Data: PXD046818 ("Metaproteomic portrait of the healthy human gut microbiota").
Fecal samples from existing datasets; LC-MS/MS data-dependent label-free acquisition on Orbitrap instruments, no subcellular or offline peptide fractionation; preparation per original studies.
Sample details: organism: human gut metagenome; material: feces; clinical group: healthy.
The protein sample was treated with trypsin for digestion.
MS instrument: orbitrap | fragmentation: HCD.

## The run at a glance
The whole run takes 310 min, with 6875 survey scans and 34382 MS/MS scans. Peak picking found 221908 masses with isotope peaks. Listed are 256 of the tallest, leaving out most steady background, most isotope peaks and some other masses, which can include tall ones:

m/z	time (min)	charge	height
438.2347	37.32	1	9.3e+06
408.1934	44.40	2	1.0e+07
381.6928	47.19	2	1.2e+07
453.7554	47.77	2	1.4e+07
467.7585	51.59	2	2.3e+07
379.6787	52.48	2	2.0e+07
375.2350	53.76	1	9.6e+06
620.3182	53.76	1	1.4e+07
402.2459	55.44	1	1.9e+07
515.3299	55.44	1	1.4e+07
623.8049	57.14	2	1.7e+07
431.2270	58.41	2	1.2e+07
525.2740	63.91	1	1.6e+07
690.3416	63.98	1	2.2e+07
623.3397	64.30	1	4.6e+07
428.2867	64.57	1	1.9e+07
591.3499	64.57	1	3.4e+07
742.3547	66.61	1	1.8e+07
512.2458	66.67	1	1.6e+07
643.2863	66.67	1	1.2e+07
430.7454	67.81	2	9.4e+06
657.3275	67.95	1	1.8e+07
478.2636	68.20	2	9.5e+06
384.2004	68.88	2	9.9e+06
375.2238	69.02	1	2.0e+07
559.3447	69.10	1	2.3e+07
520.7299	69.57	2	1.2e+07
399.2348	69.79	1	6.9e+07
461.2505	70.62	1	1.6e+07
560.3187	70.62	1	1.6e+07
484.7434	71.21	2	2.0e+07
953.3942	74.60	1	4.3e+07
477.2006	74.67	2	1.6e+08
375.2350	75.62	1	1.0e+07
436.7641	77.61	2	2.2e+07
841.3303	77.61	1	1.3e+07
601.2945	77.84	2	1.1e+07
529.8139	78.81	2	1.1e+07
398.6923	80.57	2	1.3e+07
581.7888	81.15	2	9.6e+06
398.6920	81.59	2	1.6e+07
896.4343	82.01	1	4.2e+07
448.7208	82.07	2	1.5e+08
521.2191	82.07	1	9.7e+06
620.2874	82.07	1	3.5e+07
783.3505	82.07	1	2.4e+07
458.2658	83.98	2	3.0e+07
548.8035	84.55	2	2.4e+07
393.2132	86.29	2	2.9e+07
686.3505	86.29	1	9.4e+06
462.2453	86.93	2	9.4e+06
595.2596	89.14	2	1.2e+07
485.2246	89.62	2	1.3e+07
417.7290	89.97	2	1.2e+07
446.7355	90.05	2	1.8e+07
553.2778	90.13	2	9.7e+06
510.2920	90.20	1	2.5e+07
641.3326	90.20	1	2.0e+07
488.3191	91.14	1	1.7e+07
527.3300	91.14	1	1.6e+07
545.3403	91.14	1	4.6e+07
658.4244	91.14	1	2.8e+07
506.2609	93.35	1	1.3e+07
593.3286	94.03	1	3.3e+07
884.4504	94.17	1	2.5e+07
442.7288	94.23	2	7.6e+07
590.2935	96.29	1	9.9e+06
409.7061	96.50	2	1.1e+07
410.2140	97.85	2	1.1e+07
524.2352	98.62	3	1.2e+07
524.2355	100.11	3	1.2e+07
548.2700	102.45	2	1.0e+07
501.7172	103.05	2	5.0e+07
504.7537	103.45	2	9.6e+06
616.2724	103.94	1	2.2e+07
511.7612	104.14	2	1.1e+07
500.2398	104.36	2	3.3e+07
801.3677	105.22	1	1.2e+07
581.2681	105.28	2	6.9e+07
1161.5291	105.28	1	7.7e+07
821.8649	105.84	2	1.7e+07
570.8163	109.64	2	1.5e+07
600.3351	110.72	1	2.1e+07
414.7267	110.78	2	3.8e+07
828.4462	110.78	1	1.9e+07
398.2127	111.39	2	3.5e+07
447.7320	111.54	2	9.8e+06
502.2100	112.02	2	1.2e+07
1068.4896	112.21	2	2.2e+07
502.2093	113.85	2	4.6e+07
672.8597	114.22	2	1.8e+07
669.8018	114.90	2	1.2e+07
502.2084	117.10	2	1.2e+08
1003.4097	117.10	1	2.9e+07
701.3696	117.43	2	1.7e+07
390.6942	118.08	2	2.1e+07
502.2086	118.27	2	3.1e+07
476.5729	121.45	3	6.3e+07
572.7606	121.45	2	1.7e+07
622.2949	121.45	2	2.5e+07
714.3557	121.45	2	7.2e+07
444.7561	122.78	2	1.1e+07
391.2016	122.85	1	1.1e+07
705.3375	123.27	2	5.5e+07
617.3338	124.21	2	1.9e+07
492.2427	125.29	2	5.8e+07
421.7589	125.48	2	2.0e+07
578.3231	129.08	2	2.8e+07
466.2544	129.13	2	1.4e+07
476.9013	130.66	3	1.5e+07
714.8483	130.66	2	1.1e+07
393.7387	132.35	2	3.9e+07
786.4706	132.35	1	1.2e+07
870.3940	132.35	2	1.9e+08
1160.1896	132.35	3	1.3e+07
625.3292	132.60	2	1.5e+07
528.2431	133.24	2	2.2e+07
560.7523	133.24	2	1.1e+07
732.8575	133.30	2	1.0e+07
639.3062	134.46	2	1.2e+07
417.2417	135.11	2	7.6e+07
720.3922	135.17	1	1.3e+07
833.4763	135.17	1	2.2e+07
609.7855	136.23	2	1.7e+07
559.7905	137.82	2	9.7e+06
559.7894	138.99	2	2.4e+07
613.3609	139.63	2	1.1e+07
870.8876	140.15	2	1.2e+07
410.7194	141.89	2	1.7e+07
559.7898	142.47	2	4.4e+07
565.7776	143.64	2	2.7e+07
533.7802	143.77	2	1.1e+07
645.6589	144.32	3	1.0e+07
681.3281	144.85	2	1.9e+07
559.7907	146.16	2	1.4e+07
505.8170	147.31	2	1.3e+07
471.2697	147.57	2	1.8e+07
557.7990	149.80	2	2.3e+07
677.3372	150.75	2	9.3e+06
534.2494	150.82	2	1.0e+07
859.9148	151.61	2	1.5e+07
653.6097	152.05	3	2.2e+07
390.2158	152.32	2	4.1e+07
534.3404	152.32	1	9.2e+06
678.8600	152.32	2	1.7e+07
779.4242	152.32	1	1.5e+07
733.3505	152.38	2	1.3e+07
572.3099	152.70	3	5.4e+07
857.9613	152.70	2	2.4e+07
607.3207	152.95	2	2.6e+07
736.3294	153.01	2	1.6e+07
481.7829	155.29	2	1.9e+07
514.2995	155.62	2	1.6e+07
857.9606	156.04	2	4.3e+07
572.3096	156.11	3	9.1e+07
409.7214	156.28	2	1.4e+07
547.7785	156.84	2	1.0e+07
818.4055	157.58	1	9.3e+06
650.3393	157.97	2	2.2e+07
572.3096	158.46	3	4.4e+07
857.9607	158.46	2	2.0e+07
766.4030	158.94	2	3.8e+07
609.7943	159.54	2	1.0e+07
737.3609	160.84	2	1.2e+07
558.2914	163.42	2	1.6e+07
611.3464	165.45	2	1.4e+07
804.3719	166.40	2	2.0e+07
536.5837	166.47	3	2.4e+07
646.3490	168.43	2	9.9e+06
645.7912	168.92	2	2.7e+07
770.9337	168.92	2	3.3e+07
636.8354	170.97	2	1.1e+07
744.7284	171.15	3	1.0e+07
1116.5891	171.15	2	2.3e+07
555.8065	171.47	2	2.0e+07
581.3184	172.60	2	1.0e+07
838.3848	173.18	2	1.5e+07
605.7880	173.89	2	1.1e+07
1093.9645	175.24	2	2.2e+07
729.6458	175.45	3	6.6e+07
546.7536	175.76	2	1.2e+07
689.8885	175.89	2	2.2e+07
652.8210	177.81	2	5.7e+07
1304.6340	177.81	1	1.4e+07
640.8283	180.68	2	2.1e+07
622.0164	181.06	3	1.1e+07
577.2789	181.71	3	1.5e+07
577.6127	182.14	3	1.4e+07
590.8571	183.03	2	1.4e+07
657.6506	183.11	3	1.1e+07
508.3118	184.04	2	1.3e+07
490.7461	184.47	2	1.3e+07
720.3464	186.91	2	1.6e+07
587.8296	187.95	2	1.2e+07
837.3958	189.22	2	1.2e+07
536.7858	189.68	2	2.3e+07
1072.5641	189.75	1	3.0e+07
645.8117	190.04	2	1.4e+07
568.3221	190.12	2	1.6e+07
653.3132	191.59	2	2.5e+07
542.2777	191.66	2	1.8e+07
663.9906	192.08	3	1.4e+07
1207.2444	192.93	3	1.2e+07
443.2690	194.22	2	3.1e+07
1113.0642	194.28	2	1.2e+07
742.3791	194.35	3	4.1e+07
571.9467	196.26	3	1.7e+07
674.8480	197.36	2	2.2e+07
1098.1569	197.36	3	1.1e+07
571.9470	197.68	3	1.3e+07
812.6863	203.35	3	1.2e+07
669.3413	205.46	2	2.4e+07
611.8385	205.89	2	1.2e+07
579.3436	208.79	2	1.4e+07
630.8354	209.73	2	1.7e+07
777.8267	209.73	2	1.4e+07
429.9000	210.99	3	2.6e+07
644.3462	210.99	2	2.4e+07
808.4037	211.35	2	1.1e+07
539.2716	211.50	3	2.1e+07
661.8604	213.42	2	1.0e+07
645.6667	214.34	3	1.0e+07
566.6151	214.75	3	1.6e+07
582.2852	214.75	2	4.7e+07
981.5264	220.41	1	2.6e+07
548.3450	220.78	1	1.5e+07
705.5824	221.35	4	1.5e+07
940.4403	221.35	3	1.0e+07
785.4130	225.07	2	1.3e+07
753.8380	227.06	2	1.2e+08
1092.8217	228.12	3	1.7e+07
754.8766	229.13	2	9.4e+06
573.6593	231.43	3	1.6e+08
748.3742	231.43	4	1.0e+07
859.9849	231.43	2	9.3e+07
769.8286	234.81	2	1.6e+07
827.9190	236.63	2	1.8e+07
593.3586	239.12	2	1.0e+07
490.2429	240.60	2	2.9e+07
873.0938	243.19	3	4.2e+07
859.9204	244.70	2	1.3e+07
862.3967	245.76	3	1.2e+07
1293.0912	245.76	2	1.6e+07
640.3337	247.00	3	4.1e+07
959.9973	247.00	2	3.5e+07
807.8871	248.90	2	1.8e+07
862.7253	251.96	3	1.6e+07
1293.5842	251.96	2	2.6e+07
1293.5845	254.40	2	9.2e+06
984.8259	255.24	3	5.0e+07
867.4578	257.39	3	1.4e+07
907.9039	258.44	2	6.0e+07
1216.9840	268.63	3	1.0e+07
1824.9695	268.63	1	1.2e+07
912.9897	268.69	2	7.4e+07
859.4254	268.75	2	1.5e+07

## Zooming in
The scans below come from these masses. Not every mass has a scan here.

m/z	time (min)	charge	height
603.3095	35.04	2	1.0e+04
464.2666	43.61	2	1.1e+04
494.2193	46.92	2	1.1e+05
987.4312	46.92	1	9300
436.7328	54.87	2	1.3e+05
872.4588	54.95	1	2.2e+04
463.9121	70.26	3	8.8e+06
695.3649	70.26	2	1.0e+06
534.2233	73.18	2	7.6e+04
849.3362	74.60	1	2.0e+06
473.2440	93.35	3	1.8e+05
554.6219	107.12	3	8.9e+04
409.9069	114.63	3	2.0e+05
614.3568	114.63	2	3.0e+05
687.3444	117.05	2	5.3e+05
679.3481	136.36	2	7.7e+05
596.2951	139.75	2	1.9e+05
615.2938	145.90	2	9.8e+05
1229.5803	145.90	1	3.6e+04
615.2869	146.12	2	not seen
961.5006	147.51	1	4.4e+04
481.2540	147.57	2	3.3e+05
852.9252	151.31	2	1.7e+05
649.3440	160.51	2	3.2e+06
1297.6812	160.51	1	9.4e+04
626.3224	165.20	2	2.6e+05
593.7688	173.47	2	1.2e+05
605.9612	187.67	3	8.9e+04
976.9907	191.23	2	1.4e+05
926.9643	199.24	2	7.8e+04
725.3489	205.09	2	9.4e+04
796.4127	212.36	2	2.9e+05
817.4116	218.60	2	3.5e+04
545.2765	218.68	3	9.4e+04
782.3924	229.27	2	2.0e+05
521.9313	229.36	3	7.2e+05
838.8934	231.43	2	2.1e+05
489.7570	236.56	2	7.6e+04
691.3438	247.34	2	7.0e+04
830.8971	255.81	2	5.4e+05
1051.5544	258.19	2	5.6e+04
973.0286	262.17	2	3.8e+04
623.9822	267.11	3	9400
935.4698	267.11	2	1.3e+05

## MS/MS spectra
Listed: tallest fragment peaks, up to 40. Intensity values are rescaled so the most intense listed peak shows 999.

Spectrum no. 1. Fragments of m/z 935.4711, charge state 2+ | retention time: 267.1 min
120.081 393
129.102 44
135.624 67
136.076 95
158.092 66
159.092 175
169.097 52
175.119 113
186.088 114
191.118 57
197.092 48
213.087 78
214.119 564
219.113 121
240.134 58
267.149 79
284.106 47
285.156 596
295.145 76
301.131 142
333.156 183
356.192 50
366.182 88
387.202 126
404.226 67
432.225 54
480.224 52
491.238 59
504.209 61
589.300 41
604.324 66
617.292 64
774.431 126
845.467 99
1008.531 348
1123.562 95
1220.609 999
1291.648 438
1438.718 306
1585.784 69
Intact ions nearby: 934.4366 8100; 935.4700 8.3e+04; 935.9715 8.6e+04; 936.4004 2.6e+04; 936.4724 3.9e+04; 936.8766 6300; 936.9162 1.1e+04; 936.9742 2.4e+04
Interpreted peaks:
mz,ion
175.119,y(1) +R
491.238,y(4) +QGM
604.324,y(5) +I
774.431,y(7) +GI
845.467,y(8) +A
1008.531,y(9) +Y
1123.562,y(10) +D
1220.609,y(11) +P
1291.648,y(12) +A
1438.718,y(13) +F
1585.784,y(14) +F
214.119,b(2) +VN
285.156,b(3) +A
432.225,b(4) +F
158.092,y(1)-NH3
197.092,b(2)-NH3
267.149,b(3)-H2O
169.097,internal AP
186.088,internal NA
191.118,internal AF-CO
213.087,internal PD
219.113,internal AF
295.145,internal FF
333.156,internal NAF
366.182,internal AFF
480.224,internal NAFF
504.209,internal PDYAG
617.292,internal PDYAGI
120.081,imm F
136.076,imm Y
First choice: VNAFFAPDYAGIIQGMR - 99%

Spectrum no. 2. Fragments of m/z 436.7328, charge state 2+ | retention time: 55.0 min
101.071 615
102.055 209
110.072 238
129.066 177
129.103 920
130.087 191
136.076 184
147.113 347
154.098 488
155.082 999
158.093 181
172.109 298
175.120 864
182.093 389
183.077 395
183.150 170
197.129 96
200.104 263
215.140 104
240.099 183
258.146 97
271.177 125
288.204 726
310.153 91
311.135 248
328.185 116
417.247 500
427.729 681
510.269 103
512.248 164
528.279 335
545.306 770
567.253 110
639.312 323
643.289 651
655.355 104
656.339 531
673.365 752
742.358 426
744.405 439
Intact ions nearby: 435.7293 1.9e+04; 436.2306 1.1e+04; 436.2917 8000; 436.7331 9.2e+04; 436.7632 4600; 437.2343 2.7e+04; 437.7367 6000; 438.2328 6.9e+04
Interpreted peaks:
mz,ion
175.120,y(1) +R
288.204,y(2) +L
417.247,y(3) +E
545.306,y(4) +Q
673.365,y(5) +Q
744.405,y(6) +A
200.104,b(2) +QA
158.093,y(1)-NH3
271.177,y(2)-NH3
528.279,y(4)-NH3
655.355,y(5)-H2O
656.339,y(5)-NH3
182.093,b(2)-H2O
183.077,b(2)-NH3
310.153,b(3)-H2O
311.135,b(3)-NH3
567.253,b(5)-H2O
101.071,a(1)
172.109,a(2)
427.729,parent-H2O++
102.055,imm E
First choice: QAQQELR - 99%

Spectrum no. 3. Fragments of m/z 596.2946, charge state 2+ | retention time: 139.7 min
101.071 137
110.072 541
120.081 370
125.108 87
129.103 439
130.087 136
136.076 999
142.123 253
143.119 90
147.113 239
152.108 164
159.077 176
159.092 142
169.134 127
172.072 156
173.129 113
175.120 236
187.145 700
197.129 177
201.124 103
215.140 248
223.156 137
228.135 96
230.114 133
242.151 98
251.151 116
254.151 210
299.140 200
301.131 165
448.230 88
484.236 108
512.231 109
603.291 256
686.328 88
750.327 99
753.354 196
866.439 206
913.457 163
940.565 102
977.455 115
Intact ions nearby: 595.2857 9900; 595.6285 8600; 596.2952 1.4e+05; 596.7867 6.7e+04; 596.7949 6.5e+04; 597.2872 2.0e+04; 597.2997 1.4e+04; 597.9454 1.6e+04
Interpreted peaks:
mz,ion
603.291,y(5)
750.327,y(6) +M(+15.99)
977.455,y(9) +GAV
215.140,b(2) +LT
228.135,y(2)-H2O
686.328,y(6)-CH4SO
913.457,y(9)-CH4SO
197.129,b(2)-H2O
254.151,b(3)-H2O
187.145,a(2)
159.077,internal TG
172.072,internal GN
230.114,internal TGA
301.131,internal HY
110.072,imm H
136.076,imm Y
First choice: LTGAVM(+15.99)HYGNL - 65%

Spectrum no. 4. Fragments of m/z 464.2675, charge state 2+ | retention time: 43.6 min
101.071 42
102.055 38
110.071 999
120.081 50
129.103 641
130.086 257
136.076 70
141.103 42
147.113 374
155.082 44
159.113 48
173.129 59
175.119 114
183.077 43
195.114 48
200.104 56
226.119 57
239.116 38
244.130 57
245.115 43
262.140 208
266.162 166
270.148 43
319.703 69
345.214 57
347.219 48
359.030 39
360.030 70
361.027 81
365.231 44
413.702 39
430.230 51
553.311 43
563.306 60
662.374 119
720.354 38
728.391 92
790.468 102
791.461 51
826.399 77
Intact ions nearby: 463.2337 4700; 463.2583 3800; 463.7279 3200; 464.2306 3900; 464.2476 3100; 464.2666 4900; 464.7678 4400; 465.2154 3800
Interpreted peaks:
mz,ion
147.113,y(1) +K
262.140,y(2) +D
563.306,y(5) +TSI
662.374,y(6) +V
790.468,y(7) +K
266.162,b(2) +HK
365.231,b(3) +V
553.311,b(5) +TS
129.103,y(1)-H2O
130.086,y(1)-NH3
244.130,y(2)-H2O
245.115,y(2)-NH3
347.219,b(3)-H2O
110.071,imm H
First choice: HKVTSIDK - 99%

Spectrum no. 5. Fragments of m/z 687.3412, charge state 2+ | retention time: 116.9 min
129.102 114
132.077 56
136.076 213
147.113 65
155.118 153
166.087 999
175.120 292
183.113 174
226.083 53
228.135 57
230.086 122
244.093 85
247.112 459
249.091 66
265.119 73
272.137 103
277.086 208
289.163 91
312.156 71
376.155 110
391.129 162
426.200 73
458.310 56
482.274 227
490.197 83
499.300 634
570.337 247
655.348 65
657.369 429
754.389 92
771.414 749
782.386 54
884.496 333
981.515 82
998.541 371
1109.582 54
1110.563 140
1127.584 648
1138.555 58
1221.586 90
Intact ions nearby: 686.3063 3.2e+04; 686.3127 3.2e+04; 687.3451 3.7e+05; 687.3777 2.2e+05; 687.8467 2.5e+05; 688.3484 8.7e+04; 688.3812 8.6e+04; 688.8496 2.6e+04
Interpreted peaks:
mz,ion
175.120,y(1) +R
289.163,y(2) +N
499.300,y(4) +PI
570.337,y(5) +A
657.369,y(6) +S
771.414,y(7) +N
884.496,y(8) +L
998.541,y(9) +N
1127.584,y(10) +E
247.112,b(2) +VM(+15.99)
376.155,b(3) +E
490.197,b(4) +N
272.137,y(2)-NH3
482.274,y(4)-NH3
754.389,y(7)-NH3
981.515,y(9)-NH3
1109.582,y(10)-H2O
1110.563,y(10)-NH3
183.113,b(2)-CH4SO
312.156,b(3)-CH4SO
426.200,b(4)-CH4SO
655.348,parent-CH4SO++
226.083,internal EN-H2O
228.135,internal NL
244.093,internal EN
249.091,internal M(+15.99)E-CO
277.086,internal M(+15.99)E
391.129,internal M(+15.99)EN
First choice: VM(+15.99)ENLNSAPINR - 90%

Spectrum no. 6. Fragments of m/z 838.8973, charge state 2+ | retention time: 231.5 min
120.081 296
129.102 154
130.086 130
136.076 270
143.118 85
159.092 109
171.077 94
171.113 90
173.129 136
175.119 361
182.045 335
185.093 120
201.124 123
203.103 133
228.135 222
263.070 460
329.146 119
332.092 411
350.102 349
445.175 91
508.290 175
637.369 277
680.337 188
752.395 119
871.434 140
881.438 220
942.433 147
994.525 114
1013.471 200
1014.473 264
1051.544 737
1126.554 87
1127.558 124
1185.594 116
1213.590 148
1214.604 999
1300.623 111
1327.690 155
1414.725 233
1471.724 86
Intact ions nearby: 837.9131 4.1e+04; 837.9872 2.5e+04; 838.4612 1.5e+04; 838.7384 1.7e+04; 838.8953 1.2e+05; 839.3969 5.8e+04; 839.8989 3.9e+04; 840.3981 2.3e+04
Interpreted peaks:
mz,ion
175.119,y(1) +R
637.369,y(5)
752.395,y(6) +D
881.438,y(7) +E
994.525,y(8) +L
1051.544,y(9) +G
1214.604,y(10) +Y
1327.690,y(11) +L
1414.725,y(12) +S
263.070,b(2) +DM(+15.99)
350.102,b(3) +S
332.092,b(3)-H2O
445.175,b(4)-H2O
143.118,internal GL-CO
171.113,internal GL
173.129,internal SL-CO
201.124,internal SL
136.076,imm Y
First choice: DM(+15.99)SLYGLEDYTVVR - 99%

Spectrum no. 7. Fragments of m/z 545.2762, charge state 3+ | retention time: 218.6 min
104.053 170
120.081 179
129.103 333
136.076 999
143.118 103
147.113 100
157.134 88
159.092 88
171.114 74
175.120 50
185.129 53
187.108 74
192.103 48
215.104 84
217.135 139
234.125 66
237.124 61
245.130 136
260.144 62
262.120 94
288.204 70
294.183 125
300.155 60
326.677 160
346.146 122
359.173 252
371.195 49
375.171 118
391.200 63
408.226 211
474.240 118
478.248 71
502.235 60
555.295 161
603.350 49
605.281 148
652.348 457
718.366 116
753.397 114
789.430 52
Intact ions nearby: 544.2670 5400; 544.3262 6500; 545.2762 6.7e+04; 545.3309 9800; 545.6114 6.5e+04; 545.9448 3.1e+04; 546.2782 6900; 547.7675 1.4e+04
Interpreted peaks:
mz,ion
147.113,y(1) +K
294.183,y(2) +F
408.226,y(3) +N
555.295,y(4) +F
652.348,y(5) +P
326.677,y(5)++
753.397,y(6) +T
260.144,b(2) +MK
375.171,b(3) +D
474.240,b(4) +V
605.281,b(5) +M
718.366,b(6) +I
129.103,y(1)-H2O
391.200,y(3)-NH3
187.108,internal DV-CO
215.104,internal DV
217.135,internal PF-CO
234.125,internal FN-CO
245.130,internal PF
262.120,internal FN
346.146,internal DVM
359.173,internal PFN
104.053,imm M
120.081,imm F
136.076,imm Y
First choice: MKDVMIYTPFNFK - 99%

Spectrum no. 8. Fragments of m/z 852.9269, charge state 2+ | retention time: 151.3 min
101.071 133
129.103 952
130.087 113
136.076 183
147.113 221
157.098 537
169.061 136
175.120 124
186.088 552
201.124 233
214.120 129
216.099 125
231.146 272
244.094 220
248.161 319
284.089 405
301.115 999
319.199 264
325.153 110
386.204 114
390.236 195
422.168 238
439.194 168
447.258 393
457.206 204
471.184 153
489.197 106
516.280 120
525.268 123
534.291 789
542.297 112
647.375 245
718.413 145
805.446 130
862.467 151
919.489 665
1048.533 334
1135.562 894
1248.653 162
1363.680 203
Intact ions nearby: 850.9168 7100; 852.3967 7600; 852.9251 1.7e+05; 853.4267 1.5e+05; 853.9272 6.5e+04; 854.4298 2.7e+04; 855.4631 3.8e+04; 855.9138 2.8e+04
Interpreted peaks:
mz,ion
147.113,y(1) +K
248.161,y(2) +T
319.199,y(3) +A
390.236,y(4) +A
447.258,y(5) +G
534.291,y(6) +S
647.375,y(7) +I
718.413,y(8) +A
805.446,y(9) +S
862.467,y(10) +G
919.489,y(11) +G
1048.533,y(12) +E
1135.562,y(13) +S
1248.653,y(14) +I
1363.680,y(15) +D
157.098,b(2) +GV
214.120,b(3) +G
457.206,b(5) +QD
130.087,y(1)-NH3
516.280,y(6)-H2O
325.153,b(4)-NH3
439.194,b(5)-H2O
129.103,a(2)
186.088,internal GQ
201.124,internal IS
216.099,internal GSA
244.094,internal QD
301.115,internal GQD
101.071,imm Q
First choice: GVGQDISEGGSAISGAATK - 99%

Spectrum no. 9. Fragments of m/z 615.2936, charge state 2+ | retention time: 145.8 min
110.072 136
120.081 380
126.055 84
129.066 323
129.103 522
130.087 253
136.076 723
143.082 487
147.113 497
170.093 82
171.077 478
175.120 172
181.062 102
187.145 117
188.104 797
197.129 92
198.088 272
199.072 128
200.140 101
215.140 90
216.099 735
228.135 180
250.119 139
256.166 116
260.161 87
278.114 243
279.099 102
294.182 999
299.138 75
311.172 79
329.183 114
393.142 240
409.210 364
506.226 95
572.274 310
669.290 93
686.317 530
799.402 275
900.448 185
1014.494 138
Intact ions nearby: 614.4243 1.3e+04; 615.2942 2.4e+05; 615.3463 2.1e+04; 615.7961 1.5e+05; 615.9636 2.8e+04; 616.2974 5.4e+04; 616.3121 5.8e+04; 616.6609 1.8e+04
Interpreted peaks:
mz,ion
147.113,y(1) +K
294.182,y(2) +F
409.210,y(3) +D
572.274,y(4) +Y
686.317,y(5) +N
799.402,y(6) +L
900.448,y(7) +T
1014.494,y(8) +N
216.099,b(2) +NT
129.103,y(1)-H2O
130.087,y(1)-NH3
669.290,y(5)-NH3
198.088,b(2)-H2O
199.072,b(2)-NH3
188.104,a(2)
187.145,internal TL-CO
197.129,internal TL-H2O
200.140,internal LN-CO
215.140,internal TL
228.135,internal LN
250.119,internal NY-CO
278.114,internal NY
279.099,internal YD
311.172,internal NTL-H2O
329.183,internal NTL
393.142,internal NYD
506.226,internal LNYD
120.081,imm F
136.076,imm Y
First choice: NTNTLNYDFK - 99%

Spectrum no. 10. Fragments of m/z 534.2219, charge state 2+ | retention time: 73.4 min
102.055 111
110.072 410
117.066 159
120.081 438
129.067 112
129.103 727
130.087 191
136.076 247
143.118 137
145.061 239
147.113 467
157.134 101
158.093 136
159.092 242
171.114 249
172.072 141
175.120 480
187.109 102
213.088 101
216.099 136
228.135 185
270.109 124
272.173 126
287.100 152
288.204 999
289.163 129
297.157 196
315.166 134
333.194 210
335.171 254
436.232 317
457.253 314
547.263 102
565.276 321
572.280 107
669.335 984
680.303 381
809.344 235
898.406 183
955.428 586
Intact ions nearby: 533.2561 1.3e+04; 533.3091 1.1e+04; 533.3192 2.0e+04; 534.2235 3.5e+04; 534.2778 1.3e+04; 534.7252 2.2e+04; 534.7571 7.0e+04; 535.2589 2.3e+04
Interpreted peaks:
mz,ion
289.163,y(2) +RN
436.232,y(3) +F
565.276,y(4) +E
680.303,y(5) +D
809.344,y(6) +E
145.061,b(2) +SG
547.263,y(4)-H2O
117.066,a(2)
102.055,imm E
120.081,imm F
First choice: SGNEDEFRN - 99%

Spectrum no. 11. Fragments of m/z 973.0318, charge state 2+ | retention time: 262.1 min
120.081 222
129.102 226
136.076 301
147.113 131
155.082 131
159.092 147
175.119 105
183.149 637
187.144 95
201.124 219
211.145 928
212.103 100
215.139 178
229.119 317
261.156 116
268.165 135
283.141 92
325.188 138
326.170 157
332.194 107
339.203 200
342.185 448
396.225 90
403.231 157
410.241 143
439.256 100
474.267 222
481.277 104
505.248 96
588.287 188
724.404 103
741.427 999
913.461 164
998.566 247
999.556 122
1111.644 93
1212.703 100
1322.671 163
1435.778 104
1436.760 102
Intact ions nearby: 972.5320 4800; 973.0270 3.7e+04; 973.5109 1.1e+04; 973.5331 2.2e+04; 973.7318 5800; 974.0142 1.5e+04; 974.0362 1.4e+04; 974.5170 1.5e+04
Interpreted peaks:
mz,ion
147.113,y(1) +K
261.156,y(2) +N
332.194,y(3) +A
403.231,y(4) +A
474.267,y(5) +A
741.427,y(8) +PGI
998.566,y(11) +GSI
1111.644,y(12) +I
1212.703,y(13) +T
229.119,b(2) +VE
326.170,b(3) +P
439.256,b(4) +L
129.102,y(1)-H2O
724.404,y(8)-NH3
201.124,a(2)
268.165,internal IPG
339.203,internal PGIA
342.185,internal PLM
410.241,internal PGIAA
481.277,internal PGIAAA
505.248,internal PLMY
136.076,imm Y
First choice: VEPLMYTIGSIPGIAAANK - 99%

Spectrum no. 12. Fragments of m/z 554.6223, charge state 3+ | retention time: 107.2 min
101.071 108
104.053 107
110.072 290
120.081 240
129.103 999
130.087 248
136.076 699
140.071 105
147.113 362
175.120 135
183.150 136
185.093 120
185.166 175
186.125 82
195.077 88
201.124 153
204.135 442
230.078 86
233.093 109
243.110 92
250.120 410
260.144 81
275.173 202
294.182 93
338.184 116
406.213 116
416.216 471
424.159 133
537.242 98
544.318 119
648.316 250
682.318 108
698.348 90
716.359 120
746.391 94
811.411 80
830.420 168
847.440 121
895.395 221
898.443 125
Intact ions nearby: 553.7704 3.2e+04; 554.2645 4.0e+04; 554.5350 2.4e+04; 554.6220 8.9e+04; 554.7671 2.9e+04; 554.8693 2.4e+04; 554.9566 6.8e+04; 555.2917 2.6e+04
Interpreted peaks:
mz,ion
147.113,y(1) +K
204.135,y(2) +G
416.216,y(4) +PD
544.318,y(5) +K
338.184,y(6)++ +M
746.391,y(7) +A
847.440,y(8) +T
716.359,b(7)
129.103,y(1)-H2O
130.087,y(1)-NH3
186.125,y(2)-H2O
698.348,b(7)-H2O
104.053,imm M
First choice: KNDLTGSVTAMKPDGK - 99%

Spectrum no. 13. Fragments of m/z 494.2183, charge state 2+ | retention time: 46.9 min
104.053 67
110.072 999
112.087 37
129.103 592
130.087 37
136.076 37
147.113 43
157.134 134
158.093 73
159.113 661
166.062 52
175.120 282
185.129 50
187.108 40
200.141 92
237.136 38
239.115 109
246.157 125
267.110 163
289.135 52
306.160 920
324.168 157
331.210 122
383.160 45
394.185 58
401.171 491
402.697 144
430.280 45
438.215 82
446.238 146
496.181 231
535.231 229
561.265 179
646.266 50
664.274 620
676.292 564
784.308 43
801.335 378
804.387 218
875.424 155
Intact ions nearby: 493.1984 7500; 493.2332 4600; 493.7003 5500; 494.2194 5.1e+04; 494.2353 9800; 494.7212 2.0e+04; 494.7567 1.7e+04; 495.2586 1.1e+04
Interpreted peaks:
mz,ion
175.120,y(1) +R
306.160,y(2) +M
535.231,y(4) +ND
664.274,y(5) +E
801.335,y(6) +H
401.171,y(6)++
187.108,b(2) +SV
324.168,b(3) +H
158.093,y(1)-NH3
289.135,y(2)-NH3
646.266,y(5)-H2O
784.308,y(6)-NH3
159.113,a(2)
237.136,internal VH
239.115,internal HE-CO
267.110,internal HE
496.181,internal HEND
104.053,imm M
110.072,imm H
112.087,imm R-NH3
First choice: SVHENDMR - 99%

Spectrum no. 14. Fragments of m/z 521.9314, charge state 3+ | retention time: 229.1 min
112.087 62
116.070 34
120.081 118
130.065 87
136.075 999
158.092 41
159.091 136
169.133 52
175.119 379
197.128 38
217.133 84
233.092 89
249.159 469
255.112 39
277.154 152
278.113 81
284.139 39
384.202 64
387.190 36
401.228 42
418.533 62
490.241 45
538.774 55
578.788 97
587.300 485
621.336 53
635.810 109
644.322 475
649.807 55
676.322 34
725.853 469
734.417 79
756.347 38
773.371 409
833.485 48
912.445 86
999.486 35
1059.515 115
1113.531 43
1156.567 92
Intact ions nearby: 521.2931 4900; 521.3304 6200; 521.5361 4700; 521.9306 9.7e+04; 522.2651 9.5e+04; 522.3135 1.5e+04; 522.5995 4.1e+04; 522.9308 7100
Interpreted peaks:
mz,ion
175.119,y(1) +R
490.241,y(3) +WE
676.322,y(4) +W
773.371,y(5) +P
387.190,y(5)++
538.774,y(7)++ +FR
587.300,y(8)++ +P
644.322,y(9)++ +N
725.853,y(10)++ +Y
277.154,b(2) +IY
158.092,y(1)-NH3
756.347,y(5)-NH3
912.445,y(6)-NH3
1059.515,y(7)-NH3
1156.567,y(8)-NH3
578.788,y(8)-NH3++
635.810,y(9)-NH3++
249.159,a(2)
278.113,internal YN
284.139,internal PW
401.228,internal PFR
112.087,imm R-NH3
120.081,imm F
136.075,imm Y
159.091,imm W
First choice: IYNPFRPWWER - 99%

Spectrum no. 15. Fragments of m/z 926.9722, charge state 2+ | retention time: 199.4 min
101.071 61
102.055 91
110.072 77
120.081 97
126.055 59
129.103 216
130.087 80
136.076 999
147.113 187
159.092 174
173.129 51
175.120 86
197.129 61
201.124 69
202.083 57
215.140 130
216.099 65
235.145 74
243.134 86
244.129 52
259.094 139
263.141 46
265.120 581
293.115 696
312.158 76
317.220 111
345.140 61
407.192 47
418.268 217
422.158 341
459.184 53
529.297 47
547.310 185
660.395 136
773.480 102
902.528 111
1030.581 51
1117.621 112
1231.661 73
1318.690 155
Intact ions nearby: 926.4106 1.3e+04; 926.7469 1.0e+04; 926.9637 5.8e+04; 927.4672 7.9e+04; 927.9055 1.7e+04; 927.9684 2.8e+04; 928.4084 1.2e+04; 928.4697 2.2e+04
Interpreted peaks:
mz,ion
147.113,y(1) +K
317.220,y(3) +GI
418.268,y(4) +T
547.310,y(5) +E
660.395,y(6) +L
773.480,y(7) +L
902.528,y(8) +E
1030.581,y(9) +Q
1117.621,y(10) +S
1231.661,y(11) +N
1318.690,y(12) +S
293.115,b(2) +YE
422.158,b(3) +E
129.103,y(1)-H2O
130.087,y(1)-NH3
529.297,y(5)-H2O
265.120,a(2)
173.129,internal LS-CO
201.124,internal LS
202.083,internal SN
215.140,internal EL-CO
216.099,internal SQ
243.134,internal EL
259.094,internal EE
345.140,internal SQE
459.184,internal NSQE
101.071,imm Q
102.055,imm E
136.076,imm Y
First choice: YEELSNSQELLETGIK - 90%

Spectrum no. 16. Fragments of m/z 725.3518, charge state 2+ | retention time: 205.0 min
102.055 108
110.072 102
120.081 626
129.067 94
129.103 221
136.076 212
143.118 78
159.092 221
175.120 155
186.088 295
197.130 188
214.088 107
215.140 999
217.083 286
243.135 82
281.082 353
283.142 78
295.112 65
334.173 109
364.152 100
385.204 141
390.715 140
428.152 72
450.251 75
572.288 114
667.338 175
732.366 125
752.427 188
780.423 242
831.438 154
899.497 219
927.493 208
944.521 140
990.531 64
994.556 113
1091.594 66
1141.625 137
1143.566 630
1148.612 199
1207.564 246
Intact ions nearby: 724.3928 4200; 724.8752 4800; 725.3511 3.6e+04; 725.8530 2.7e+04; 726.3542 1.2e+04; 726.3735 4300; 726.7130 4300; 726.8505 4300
Interpreted peaks: none
First choice: unidentified

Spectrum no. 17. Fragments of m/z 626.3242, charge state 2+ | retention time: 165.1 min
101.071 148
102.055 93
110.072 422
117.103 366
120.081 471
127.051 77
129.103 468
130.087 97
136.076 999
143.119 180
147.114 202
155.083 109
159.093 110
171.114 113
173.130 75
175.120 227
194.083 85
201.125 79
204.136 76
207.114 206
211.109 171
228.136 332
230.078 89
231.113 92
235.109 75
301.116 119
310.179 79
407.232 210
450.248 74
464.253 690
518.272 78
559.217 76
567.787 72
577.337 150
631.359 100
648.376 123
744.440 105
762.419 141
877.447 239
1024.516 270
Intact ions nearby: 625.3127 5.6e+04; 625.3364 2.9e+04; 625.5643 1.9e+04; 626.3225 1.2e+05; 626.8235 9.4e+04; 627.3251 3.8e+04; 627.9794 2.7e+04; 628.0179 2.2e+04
Interpreted peaks:
mz,ion
147.114,y(1) +K
310.179,y(2) +Y
407.232,y(3) +P
464.253,y(4) +G
577.337,y(5) +I
648.376,y(6) +A
877.447,y(8) +NS(+27.99)
1024.516,y(9) +F
228.136,b(2) +VQ
129.103,y(1)-H2O
130.087,y(1)-NH3
567.787,y(10)-H2O++
211.109,b(2)-NH3
143.119,internal IG-CO
155.083,internal GP
171.114,internal IG
230.078,internal NS(+27.99)
301.116,internal NS(+27.99)A
101.071,imm Q
120.081,imm F
136.076,imm Y
First choice: VQFNS(+27.99)AIGPYK - 85%

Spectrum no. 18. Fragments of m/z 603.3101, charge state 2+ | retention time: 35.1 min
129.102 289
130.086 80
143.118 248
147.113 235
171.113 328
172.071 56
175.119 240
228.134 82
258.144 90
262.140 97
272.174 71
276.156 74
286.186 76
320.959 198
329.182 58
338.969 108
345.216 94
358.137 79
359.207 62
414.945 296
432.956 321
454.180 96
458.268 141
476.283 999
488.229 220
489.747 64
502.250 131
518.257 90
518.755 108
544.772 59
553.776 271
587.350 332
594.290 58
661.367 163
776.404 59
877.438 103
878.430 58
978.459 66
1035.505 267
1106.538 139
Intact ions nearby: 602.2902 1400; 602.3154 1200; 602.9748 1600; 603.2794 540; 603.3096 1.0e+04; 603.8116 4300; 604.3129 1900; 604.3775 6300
Interpreted peaks:
mz,ion
147.113,y(1) +K
262.140,y(2) +D
661.367,y(5) +KRD
877.438,y(7) +TD
489.747,y(8)++ +T
1035.505,y(9) +G
518.257,y(9)++
1106.538,y(10) +A
553.776,y(10)++
171.113,b(2) +VA
228.134,b(3) +G
329.182,b(4) +T
129.102,y(1)-H2O
130.086,y(1)-NH3
544.772,y(10)-H2O++
143.118,a(2)
518.755,y(9)++ 13C
First choice: VAGTTDKRDDK - 99%

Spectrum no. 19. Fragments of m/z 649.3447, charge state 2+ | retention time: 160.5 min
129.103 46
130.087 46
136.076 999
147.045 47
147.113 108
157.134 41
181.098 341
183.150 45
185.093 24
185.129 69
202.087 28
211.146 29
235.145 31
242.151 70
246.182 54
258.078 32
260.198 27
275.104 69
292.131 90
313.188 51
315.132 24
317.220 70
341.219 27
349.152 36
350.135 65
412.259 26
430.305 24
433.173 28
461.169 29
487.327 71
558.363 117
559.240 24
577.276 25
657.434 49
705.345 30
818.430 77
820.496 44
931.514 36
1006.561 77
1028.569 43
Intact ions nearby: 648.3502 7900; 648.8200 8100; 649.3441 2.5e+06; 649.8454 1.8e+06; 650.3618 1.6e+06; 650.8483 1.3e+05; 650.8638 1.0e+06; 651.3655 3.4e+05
Interpreted peaks:
mz,ion
147.113,y(1) +K
246.182,y(2) +V
317.220,y(3) +A
430.305,y(4) +L
487.327,y(5) +G
558.363,y(6) +A
657.434,y(7) +V
820.496,y(8) +Y
1006.561,y(10) +GE
292.131,b(2) +YQ
349.152,b(3) +G
129.103,y(1)-H2O
130.087,y(1)-NH3
275.104,b(2)-NH3
461.169,b(4)-NH3
157.134,internal LA-CO
185.129,internal LA
242.151,internal AGL
313.188,internal AGLA
315.132,internal QGE
341.219,internal VAGL
350.135,internal GEY
136.076,imm Y
First choice: YQGEYVAGLAVK - 99%

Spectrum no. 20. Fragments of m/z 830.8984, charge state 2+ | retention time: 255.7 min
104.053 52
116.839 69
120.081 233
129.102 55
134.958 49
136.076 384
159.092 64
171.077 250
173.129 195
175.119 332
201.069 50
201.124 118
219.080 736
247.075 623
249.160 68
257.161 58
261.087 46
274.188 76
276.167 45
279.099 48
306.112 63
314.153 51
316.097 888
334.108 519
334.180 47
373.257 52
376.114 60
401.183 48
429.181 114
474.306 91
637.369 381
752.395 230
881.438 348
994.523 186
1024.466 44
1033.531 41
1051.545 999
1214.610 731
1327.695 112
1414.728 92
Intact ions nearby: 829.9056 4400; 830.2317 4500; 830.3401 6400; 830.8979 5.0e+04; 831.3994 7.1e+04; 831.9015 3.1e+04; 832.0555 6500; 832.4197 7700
Relative to scan 6, this peptide measures about 16.00 Da lighter. Shared peaks include that scan's y(5), y(6), y(7), y(8), y(9), y(10), y(11) and y(12). Moved by the same mass: that scan's b(2) to 247.075, b(3) to 334.108.
Interpreted peaks:
mz,ion
175.119,y(1) +R
274.188,y(2) +V
373.257,y(3) +V
474.306,y(4) +T
637.369,y(5) +Y
752.395,y(6) +D
881.438,y(7) +E
994.523,y(8) +L
1051.545,y(9) +G
1214.610,y(10) +Y
1327.695,y(11) +L
1414.728,y(12) +S
247.075,b(2) +DM
334.108,b(3) +S
257.161,y(2)-NH3
1033.531,y(9)-H2O
316.097,b(3)-H2O
429.181,b(4)-H2O
219.080,a(2)
306.112,a(3)
173.129,internal SL-CO
201.124,internal SL
279.099,internal DY
334.180,internal LYG
104.053,imm M
136.076,imm Y
First choice: DMSLYGLEDYTVVR - 99%

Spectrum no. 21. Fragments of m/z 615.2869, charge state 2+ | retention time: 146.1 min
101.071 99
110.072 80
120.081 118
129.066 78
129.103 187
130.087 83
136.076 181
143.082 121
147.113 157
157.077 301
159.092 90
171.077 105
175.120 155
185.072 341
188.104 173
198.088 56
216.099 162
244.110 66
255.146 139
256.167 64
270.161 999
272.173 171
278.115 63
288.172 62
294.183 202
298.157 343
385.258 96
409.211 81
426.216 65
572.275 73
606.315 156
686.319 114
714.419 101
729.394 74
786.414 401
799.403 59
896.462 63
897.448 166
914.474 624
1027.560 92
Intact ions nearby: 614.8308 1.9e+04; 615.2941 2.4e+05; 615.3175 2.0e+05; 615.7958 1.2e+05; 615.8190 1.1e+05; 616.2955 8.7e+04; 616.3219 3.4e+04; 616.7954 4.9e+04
The same precursor as scan 9 and at about the same time. Recurring here: that scan's b(2), y(1), y(2), y(3), y(4), y(5) and y(6).
Interpreted peaks:
mz,ion
147.113,y(1) +K
294.183,y(2) +F
409.211,y(3) +D
572.275,y(4) +Y
686.319,y(5) +N
799.403,y(6) +L
216.099,b(2) +NT
129.103,y(1)-H2O
130.087,y(1)-NH3
198.088,b(2)-H2O
188.104,a(2)
120.081,imm F
136.076,imm Y
First choice: NTNTLNYDFK - 90%

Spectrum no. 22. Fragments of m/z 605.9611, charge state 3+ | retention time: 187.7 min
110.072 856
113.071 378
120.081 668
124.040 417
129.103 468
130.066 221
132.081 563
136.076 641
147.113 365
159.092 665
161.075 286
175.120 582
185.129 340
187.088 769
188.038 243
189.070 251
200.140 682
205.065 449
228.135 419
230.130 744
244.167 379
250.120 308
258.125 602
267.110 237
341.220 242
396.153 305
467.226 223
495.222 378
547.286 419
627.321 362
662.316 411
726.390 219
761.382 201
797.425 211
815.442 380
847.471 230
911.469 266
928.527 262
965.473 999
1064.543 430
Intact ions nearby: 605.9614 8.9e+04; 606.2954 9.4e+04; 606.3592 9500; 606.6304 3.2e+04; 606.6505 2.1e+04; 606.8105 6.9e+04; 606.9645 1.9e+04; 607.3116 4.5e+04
Interpreted peaks:
mz,ion
175.120,y(1) +R
547.286,y(5)
662.316,y(6) +D
761.382,y(7) +V
965.473,y(9) +GF
1064.543,y(10) +V
258.125,b(2) +AW
230.130,a(2)
396.153,internal EEH
495.222,internal VEEH
110.072,imm H
120.081,imm F
159.092,imm W
First choice: AWVEEHVGFVDSAVDR - 90%

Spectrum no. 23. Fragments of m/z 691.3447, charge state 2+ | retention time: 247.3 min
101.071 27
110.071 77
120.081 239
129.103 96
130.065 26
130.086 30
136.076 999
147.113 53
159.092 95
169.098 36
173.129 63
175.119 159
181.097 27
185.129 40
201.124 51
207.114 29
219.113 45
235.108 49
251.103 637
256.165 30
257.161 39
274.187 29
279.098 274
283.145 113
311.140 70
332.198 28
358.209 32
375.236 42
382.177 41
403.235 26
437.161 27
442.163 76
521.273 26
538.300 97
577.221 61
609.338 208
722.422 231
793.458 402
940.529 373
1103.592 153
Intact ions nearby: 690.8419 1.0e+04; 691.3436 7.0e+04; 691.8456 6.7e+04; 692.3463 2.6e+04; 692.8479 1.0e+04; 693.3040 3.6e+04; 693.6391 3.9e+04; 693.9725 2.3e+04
Interpreted peaks:
mz,ion
175.119,y(1) +R
274.187,y(2) +V
375.236,y(3) +T
538.300,y(4) +Y
609.338,y(5) +A
722.422,y(6) +L
793.458,y(7) +A
940.529,y(8) +F
1103.592,y(9) +Y
279.098,b(2) +DY
442.163,b(3) +Y
257.161,y(2)-NH3
358.209,y(3)-NH3
521.273,y(4)-NH3
251.103,a(2)
173.129,internal TV-CO
185.129,internal AL
201.124,internal TV
207.114,internal AY-CO
219.113,internal FA
235.108,internal AY
256.165,internal ALA
283.145,internal YF-CO
311.140,internal YF
332.198,internal FAL
382.177,internal YFA
403.235,internal FALA
120.081,imm F
136.076,imm Y
First choice: DYYFALAYTVR - 99%

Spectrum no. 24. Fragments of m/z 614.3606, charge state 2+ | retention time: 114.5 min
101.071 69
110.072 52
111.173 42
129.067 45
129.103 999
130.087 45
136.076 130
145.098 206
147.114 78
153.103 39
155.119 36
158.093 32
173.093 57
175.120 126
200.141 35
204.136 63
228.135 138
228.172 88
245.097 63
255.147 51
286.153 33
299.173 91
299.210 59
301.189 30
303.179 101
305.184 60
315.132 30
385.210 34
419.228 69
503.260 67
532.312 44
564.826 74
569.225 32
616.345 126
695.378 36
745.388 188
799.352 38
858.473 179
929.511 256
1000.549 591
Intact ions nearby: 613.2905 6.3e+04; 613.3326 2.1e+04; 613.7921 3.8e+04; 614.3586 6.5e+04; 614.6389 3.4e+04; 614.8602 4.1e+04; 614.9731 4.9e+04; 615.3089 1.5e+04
Interpreted peaks:
mz,ion
175.120,y(1) +R
303.179,y(2) +Q
503.260,y(4) +AE
616.345,y(5) +L
745.388,y(6) +E
858.473,y(7) +L
929.511,y(8) +A
1000.549,y(9) +A
564.826,y(10)++ +K
228.172,b(2) +VK
299.210,b(3) +A
158.093,y(1)-NH3
286.153,y(2)-NH3
200.141,internal KA
385.210,internal AALE
101.071,imm Q
First choice: VKAALELAEQR - 99%

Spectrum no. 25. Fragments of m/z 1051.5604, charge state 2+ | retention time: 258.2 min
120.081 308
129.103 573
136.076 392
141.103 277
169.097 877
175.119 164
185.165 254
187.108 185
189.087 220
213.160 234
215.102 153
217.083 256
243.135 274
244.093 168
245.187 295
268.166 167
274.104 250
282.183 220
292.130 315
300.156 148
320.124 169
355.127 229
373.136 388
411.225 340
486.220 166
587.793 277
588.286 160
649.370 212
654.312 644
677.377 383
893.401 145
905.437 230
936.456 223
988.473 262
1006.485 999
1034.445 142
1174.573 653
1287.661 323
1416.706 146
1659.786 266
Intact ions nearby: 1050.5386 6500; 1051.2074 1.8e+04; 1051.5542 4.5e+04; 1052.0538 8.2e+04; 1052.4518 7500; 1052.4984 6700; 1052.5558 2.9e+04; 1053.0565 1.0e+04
Interpreted peaks:
mz,ion
245.187,y(2) +LI
905.437,b(9)
1006.485,b(10) +T
1174.573,b(12) +PA
587.793,b(12)++
1287.661,b(13) +L
1416.706,b(14) +E
1659.786,b(17) +GAD
282.183,b(3)-NH3
988.473,b(10)-H2O
244.093,internal GAD
274.104,internal SGE
292.130,internal GFS
300.156,internal LEG
373.136,internal GEDA
411.225,internal PALE
120.081,imm F
First choice: IKGFSGEDATPALEGADVVLI - 90%

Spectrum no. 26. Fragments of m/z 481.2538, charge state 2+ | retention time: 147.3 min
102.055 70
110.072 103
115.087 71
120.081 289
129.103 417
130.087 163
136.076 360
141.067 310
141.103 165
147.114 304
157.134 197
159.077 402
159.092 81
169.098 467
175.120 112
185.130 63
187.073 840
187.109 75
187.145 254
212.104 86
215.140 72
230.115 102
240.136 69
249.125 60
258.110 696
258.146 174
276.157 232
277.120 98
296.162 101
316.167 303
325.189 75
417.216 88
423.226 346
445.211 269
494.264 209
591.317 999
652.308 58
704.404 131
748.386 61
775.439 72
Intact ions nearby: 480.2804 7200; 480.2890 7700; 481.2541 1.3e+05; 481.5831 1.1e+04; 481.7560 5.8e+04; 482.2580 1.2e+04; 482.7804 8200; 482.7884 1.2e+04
Interpreted peaks:
mz,ion
147.114,y(1) +K
276.157,y(2) +E
423.226,y(3) +F
494.264,y(4) +A
591.317,y(5) +P
296.162,y(5)++
704.404,y(6) +L
775.439,y(7) +A
187.073,b(2) +AD
258.110,b(3) +A
129.103,y(1)-H2O
130.087,y(1)-NH3
258.146,y(2)-H2O
159.077,a(2)
230.115,a(3)
141.103,internal PA-CO
157.134,internal AL-CO
169.098,internal PA
185.130,internal AL
249.125,internal FE-CO
277.120,internal FE
316.167,internal PAF
445.211,internal PAFE
102.055,imm E
120.081,imm F
First choice: ADALPAFEK - 99%

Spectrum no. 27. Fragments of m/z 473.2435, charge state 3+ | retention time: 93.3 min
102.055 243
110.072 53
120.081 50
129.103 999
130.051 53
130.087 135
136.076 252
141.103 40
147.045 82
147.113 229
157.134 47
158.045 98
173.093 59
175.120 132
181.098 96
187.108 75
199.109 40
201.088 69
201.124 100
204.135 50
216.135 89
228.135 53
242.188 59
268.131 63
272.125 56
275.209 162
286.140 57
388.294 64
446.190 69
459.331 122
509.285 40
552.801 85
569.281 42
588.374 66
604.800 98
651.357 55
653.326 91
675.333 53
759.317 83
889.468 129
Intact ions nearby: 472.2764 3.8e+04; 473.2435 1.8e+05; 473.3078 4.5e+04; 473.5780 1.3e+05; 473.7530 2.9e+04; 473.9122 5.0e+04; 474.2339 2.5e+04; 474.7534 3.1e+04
Interpreted peaks:
mz,ion
147.113,y(1) +K
275.209,y(2) +K
388.294,y(3) +L
459.331,y(4) +A
588.374,y(5) +E
889.468,y(8) +DDA
509.285,y(9)++ +K
552.801,y(10)++ +S
158.045,b(1) +(+27.99)-E
759.317,b(7)
129.103,y(1)-H2O
130.087,y(1)-NH3
130.051,a(1)
286.140,a(3)
272.125,internal AEA
446.190,internal SKDD
102.055,imm E
First choice: (+27.99)-EGVSKDDAEALKK - 60% or EGVS(+27.99)KDDAEALKK - 30%
Localization is not certain.

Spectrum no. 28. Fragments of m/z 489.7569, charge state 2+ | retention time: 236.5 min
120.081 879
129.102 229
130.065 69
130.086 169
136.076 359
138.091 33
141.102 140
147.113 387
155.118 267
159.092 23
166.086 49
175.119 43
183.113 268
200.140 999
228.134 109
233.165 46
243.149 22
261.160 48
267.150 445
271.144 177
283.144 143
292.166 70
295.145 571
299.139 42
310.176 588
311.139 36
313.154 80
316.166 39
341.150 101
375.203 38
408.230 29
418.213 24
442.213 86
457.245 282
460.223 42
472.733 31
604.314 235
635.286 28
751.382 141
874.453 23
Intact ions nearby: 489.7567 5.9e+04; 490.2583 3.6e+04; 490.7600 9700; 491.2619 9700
Interpreted peaks:
mz,ion
147.113,y(1) +K
310.176,y(2) +Y
457.245,y(3) +F
604.314,y(4) +F
751.382,y(5) +F
228.134,b(2) +NL
375.203,b(3) +F
129.102,y(1)-H2O
130.086,y(1)-NH3
292.166,y(2)-H2O
200.140,a(2)
233.165,internal LF-CO
261.160,internal LF
267.150,internal FF-CO
283.144,internal FY-CO
295.145,internal FF
311.139,internal FY
408.230,internal LFF
442.213,internal FFF
120.081,imm F
136.076,imm Y
First choice: NLFFFYK - 99%

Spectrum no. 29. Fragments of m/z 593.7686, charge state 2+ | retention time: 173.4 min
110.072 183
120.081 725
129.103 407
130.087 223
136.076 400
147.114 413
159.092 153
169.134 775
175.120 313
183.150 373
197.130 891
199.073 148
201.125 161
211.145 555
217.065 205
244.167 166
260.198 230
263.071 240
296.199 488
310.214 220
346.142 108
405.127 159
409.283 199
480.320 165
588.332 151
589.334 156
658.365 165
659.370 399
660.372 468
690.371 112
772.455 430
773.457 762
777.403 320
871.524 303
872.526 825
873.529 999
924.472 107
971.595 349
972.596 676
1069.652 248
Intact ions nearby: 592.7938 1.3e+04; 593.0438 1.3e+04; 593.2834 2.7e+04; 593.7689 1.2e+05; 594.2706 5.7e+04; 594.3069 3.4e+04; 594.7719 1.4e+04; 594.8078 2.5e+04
Interpreted peaks:
mz,ion
147.114,y(1) +K
260.198,y(2) +L
690.371,y(6)
777.403,y(7) +S
924.472,y(8) +F
263.071,b(2) +M(+15.99)D
129.103,y(1)-H2O
130.087,y(1)-NH3
199.073,b(2)-CH4SO
346.142,b(3)-CH4SO
120.081,imm F
First choice: M(+15.99)DFSDSDLLK - 99%

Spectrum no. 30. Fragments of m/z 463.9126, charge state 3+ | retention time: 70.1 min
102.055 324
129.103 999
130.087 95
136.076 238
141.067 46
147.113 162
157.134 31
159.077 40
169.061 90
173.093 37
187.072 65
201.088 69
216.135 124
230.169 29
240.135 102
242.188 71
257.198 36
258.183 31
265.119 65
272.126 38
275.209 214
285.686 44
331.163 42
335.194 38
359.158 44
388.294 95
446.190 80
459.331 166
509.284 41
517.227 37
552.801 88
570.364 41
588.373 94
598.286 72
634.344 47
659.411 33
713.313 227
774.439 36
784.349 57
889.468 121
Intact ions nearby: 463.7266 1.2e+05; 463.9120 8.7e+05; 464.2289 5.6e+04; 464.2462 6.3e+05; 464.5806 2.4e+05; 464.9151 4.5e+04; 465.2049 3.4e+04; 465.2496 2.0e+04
Interpreted peaks:
mz,ion
147.113,y(1) +K
275.209,y(2) +K
388.294,y(3) +L
459.331,y(4) +A
230.169,y(4)++
588.373,y(5) +E
659.411,y(6) +A
774.439,y(7) +D
889.468,y(8) +D
509.284,y(9)++ +K
552.801,y(10)++ +S
187.072,b(2) +EG
129.103,y(1)-H2O
130.087,y(1)-NH3
257.198,y(2)-H2O
258.183,y(2)-NH3
570.364,y(5)-H2O
285.686,y(5)-H2O++
169.061,b(2)-H2O
598.286,b(6)-H2O
713.313,b(7)-H2O
784.349,b(8)-H2O
102.055,a(1)
159.077,a(2)
173.093,internal AE-CO
201.088,internal AE
216.135,internal SK
242.188,internal LK
272.126,internal AEA
331.163,internal SKD
359.158,internal KDD
446.190,internal SKDD
First choice: EGVSKDDAEALKK - 99%

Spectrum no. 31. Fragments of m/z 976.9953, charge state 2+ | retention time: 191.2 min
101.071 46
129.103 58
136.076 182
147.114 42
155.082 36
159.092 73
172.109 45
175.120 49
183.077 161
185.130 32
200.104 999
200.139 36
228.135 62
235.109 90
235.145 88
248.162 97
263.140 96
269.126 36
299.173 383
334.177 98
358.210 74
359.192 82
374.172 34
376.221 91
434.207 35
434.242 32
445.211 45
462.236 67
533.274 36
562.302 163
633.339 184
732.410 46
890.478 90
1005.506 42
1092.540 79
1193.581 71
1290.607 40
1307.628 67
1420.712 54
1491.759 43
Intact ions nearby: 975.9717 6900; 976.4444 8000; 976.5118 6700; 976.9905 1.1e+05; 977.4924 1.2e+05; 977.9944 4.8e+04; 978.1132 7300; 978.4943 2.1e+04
Interpreted peaks:
mz,ion
147.114,y(1) +K
248.162,y(2) +T
376.221,y(3) +Q
562.302,y(4) +W
633.339,y(5) +A
732.410,y(6) +V
890.478,y(8) +GT
1005.506,y(9) +D
1092.540,y(10) +S
1193.581,y(11) +T
1307.628,y(12) +N
1420.712,y(13) +L
1491.759,y(14) +A
200.104,b(2) +AQ
299.173,b(3) +V
462.236,b(4) +Y
533.274,b(5) +A
129.103,y(1)-H2O
358.210,y(3)-H2O
359.192,y(3)-NH3
1290.607,y(12)-NH3
183.077,b(2)-NH3
445.211,b(4)-NH3
172.109,a(2)
434.242,a(4)
185.130,internal AL
200.139,internal QV-CO
228.135,internal QV
235.109,internal YA
235.145,internal VY-CO
263.140,internal VY
334.177,internal VYA
101.071,imm Q
136.076,imm Y
159.092,imm W
First choice: AQVYALNTSDGTVAWQTK - 99%

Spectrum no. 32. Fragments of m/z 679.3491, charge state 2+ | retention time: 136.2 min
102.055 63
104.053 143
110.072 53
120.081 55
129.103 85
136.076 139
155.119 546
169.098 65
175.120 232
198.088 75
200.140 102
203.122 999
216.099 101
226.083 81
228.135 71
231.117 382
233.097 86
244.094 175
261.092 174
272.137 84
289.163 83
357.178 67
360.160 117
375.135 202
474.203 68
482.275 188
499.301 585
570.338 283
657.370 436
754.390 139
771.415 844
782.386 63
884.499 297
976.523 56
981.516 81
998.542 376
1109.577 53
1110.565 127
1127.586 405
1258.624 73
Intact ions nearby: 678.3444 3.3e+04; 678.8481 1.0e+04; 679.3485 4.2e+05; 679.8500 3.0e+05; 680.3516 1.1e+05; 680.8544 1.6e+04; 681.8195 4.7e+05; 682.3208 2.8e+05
Against scan 5, the neutral mass is about 15.98 Da lighter. Shared peaks include scan 5's y(2), y(4), y(5), y(6), y(7), y(8), y(9) and y(10). Shifted by that mass: that scan's b(4) to 474.203.
Interpreted peaks:
mz,ion
175.120,y(1) +R
289.163,y(2) +N
499.301,y(4) +PI
570.338,y(5) +A
657.370,y(6) +S
771.415,y(7) +N
884.499,y(8) +L
998.542,y(9) +N
1127.586,y(10) +E
1258.624,y(11) +M
231.117,b(2) +VM
360.160,b(3) +E
474.203,b(4) +N
272.137,y(2)-NH3
482.275,y(4)-NH3
754.390,y(7)-NH3
981.516,y(9)-NH3
1109.577,y(10)-H2O
1110.565,y(10)-NH3
203.122,a(2)
169.098,internal AP
200.140,internal NL-CO
216.099,internal EN-CO
226.083,internal EN-H2O
228.135,internal NL
233.097,internal ME-CO
244.094,internal EN
261.092,internal ME
357.178,internal ENL
375.135,internal MEN
102.055,imm E
104.053,imm M
First choice: VMENLNSAPINR - 99%

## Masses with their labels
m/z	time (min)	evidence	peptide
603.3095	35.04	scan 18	VAGTTDKRDDK
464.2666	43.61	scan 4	HKVTSIDK
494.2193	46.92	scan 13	SVHENDMR
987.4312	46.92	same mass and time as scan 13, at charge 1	SVHENDMR
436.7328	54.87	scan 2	QAQQELR
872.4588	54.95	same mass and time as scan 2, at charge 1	QAQQELR
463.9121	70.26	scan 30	EGVSKDDAEALKK
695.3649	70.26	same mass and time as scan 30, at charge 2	EGVSKDDAEALKK
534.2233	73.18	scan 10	SGNEDEFRN
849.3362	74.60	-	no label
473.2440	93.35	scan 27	(+27.99)-EGVSKDDAEALKK (site uncertain)
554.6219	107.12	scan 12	KNDLTGSVTAMKPDGK
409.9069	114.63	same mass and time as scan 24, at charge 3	VKAALELAEQR
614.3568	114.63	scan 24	VKAALELAEQR
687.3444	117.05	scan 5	VM(+15.99)ENLNSAPINR
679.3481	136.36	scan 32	VMENLNSAPINR
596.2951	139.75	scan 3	LTGAVM(+15.99)HYGNL (uncertain)
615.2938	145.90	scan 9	NTNTLNYDFK
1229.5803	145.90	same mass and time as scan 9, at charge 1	NTNTLNYDFK
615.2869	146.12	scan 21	NTNTLNYDFK
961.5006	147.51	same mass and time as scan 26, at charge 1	ADALPAFEK
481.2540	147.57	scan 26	ADALPAFEK
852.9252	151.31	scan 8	GVGQDISEGGSAISGAATK
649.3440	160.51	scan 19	YQGEYVAGLAVK
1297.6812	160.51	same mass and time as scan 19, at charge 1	YQGEYVAGLAVK
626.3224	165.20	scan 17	VQFNS(+27.99)AIGPYK
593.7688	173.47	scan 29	M(+15.99)DFSDSDLLK
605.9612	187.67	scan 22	AWVEEHVGFVDSAVDR
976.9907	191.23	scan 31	AQVYALNTSDGTVAWQTK
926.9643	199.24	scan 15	YEELSNSQELLETGIK
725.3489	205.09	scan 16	no label
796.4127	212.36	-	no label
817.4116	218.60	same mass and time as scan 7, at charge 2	MKDVMIYTPFNFK
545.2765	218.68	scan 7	MKDVMIYTPFNFK
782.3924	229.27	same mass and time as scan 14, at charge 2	IYNPFRPWWER
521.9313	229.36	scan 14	IYNPFRPWWER
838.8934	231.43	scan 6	DM(+15.99)SLYGLEDYTVVR
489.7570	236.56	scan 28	NLFFFYK
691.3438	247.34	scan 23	DYYFALAYTVR
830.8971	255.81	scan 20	DMSLYGLEDYTVVR
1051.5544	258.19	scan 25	IKGFSGEDATPALEGADVVLI
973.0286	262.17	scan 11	VEPLMYTIGSIPGIAAANK
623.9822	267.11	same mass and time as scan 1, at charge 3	VNAFFAPDYAGIIQGMR
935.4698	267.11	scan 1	VNAFFAPDYAGIIQGMR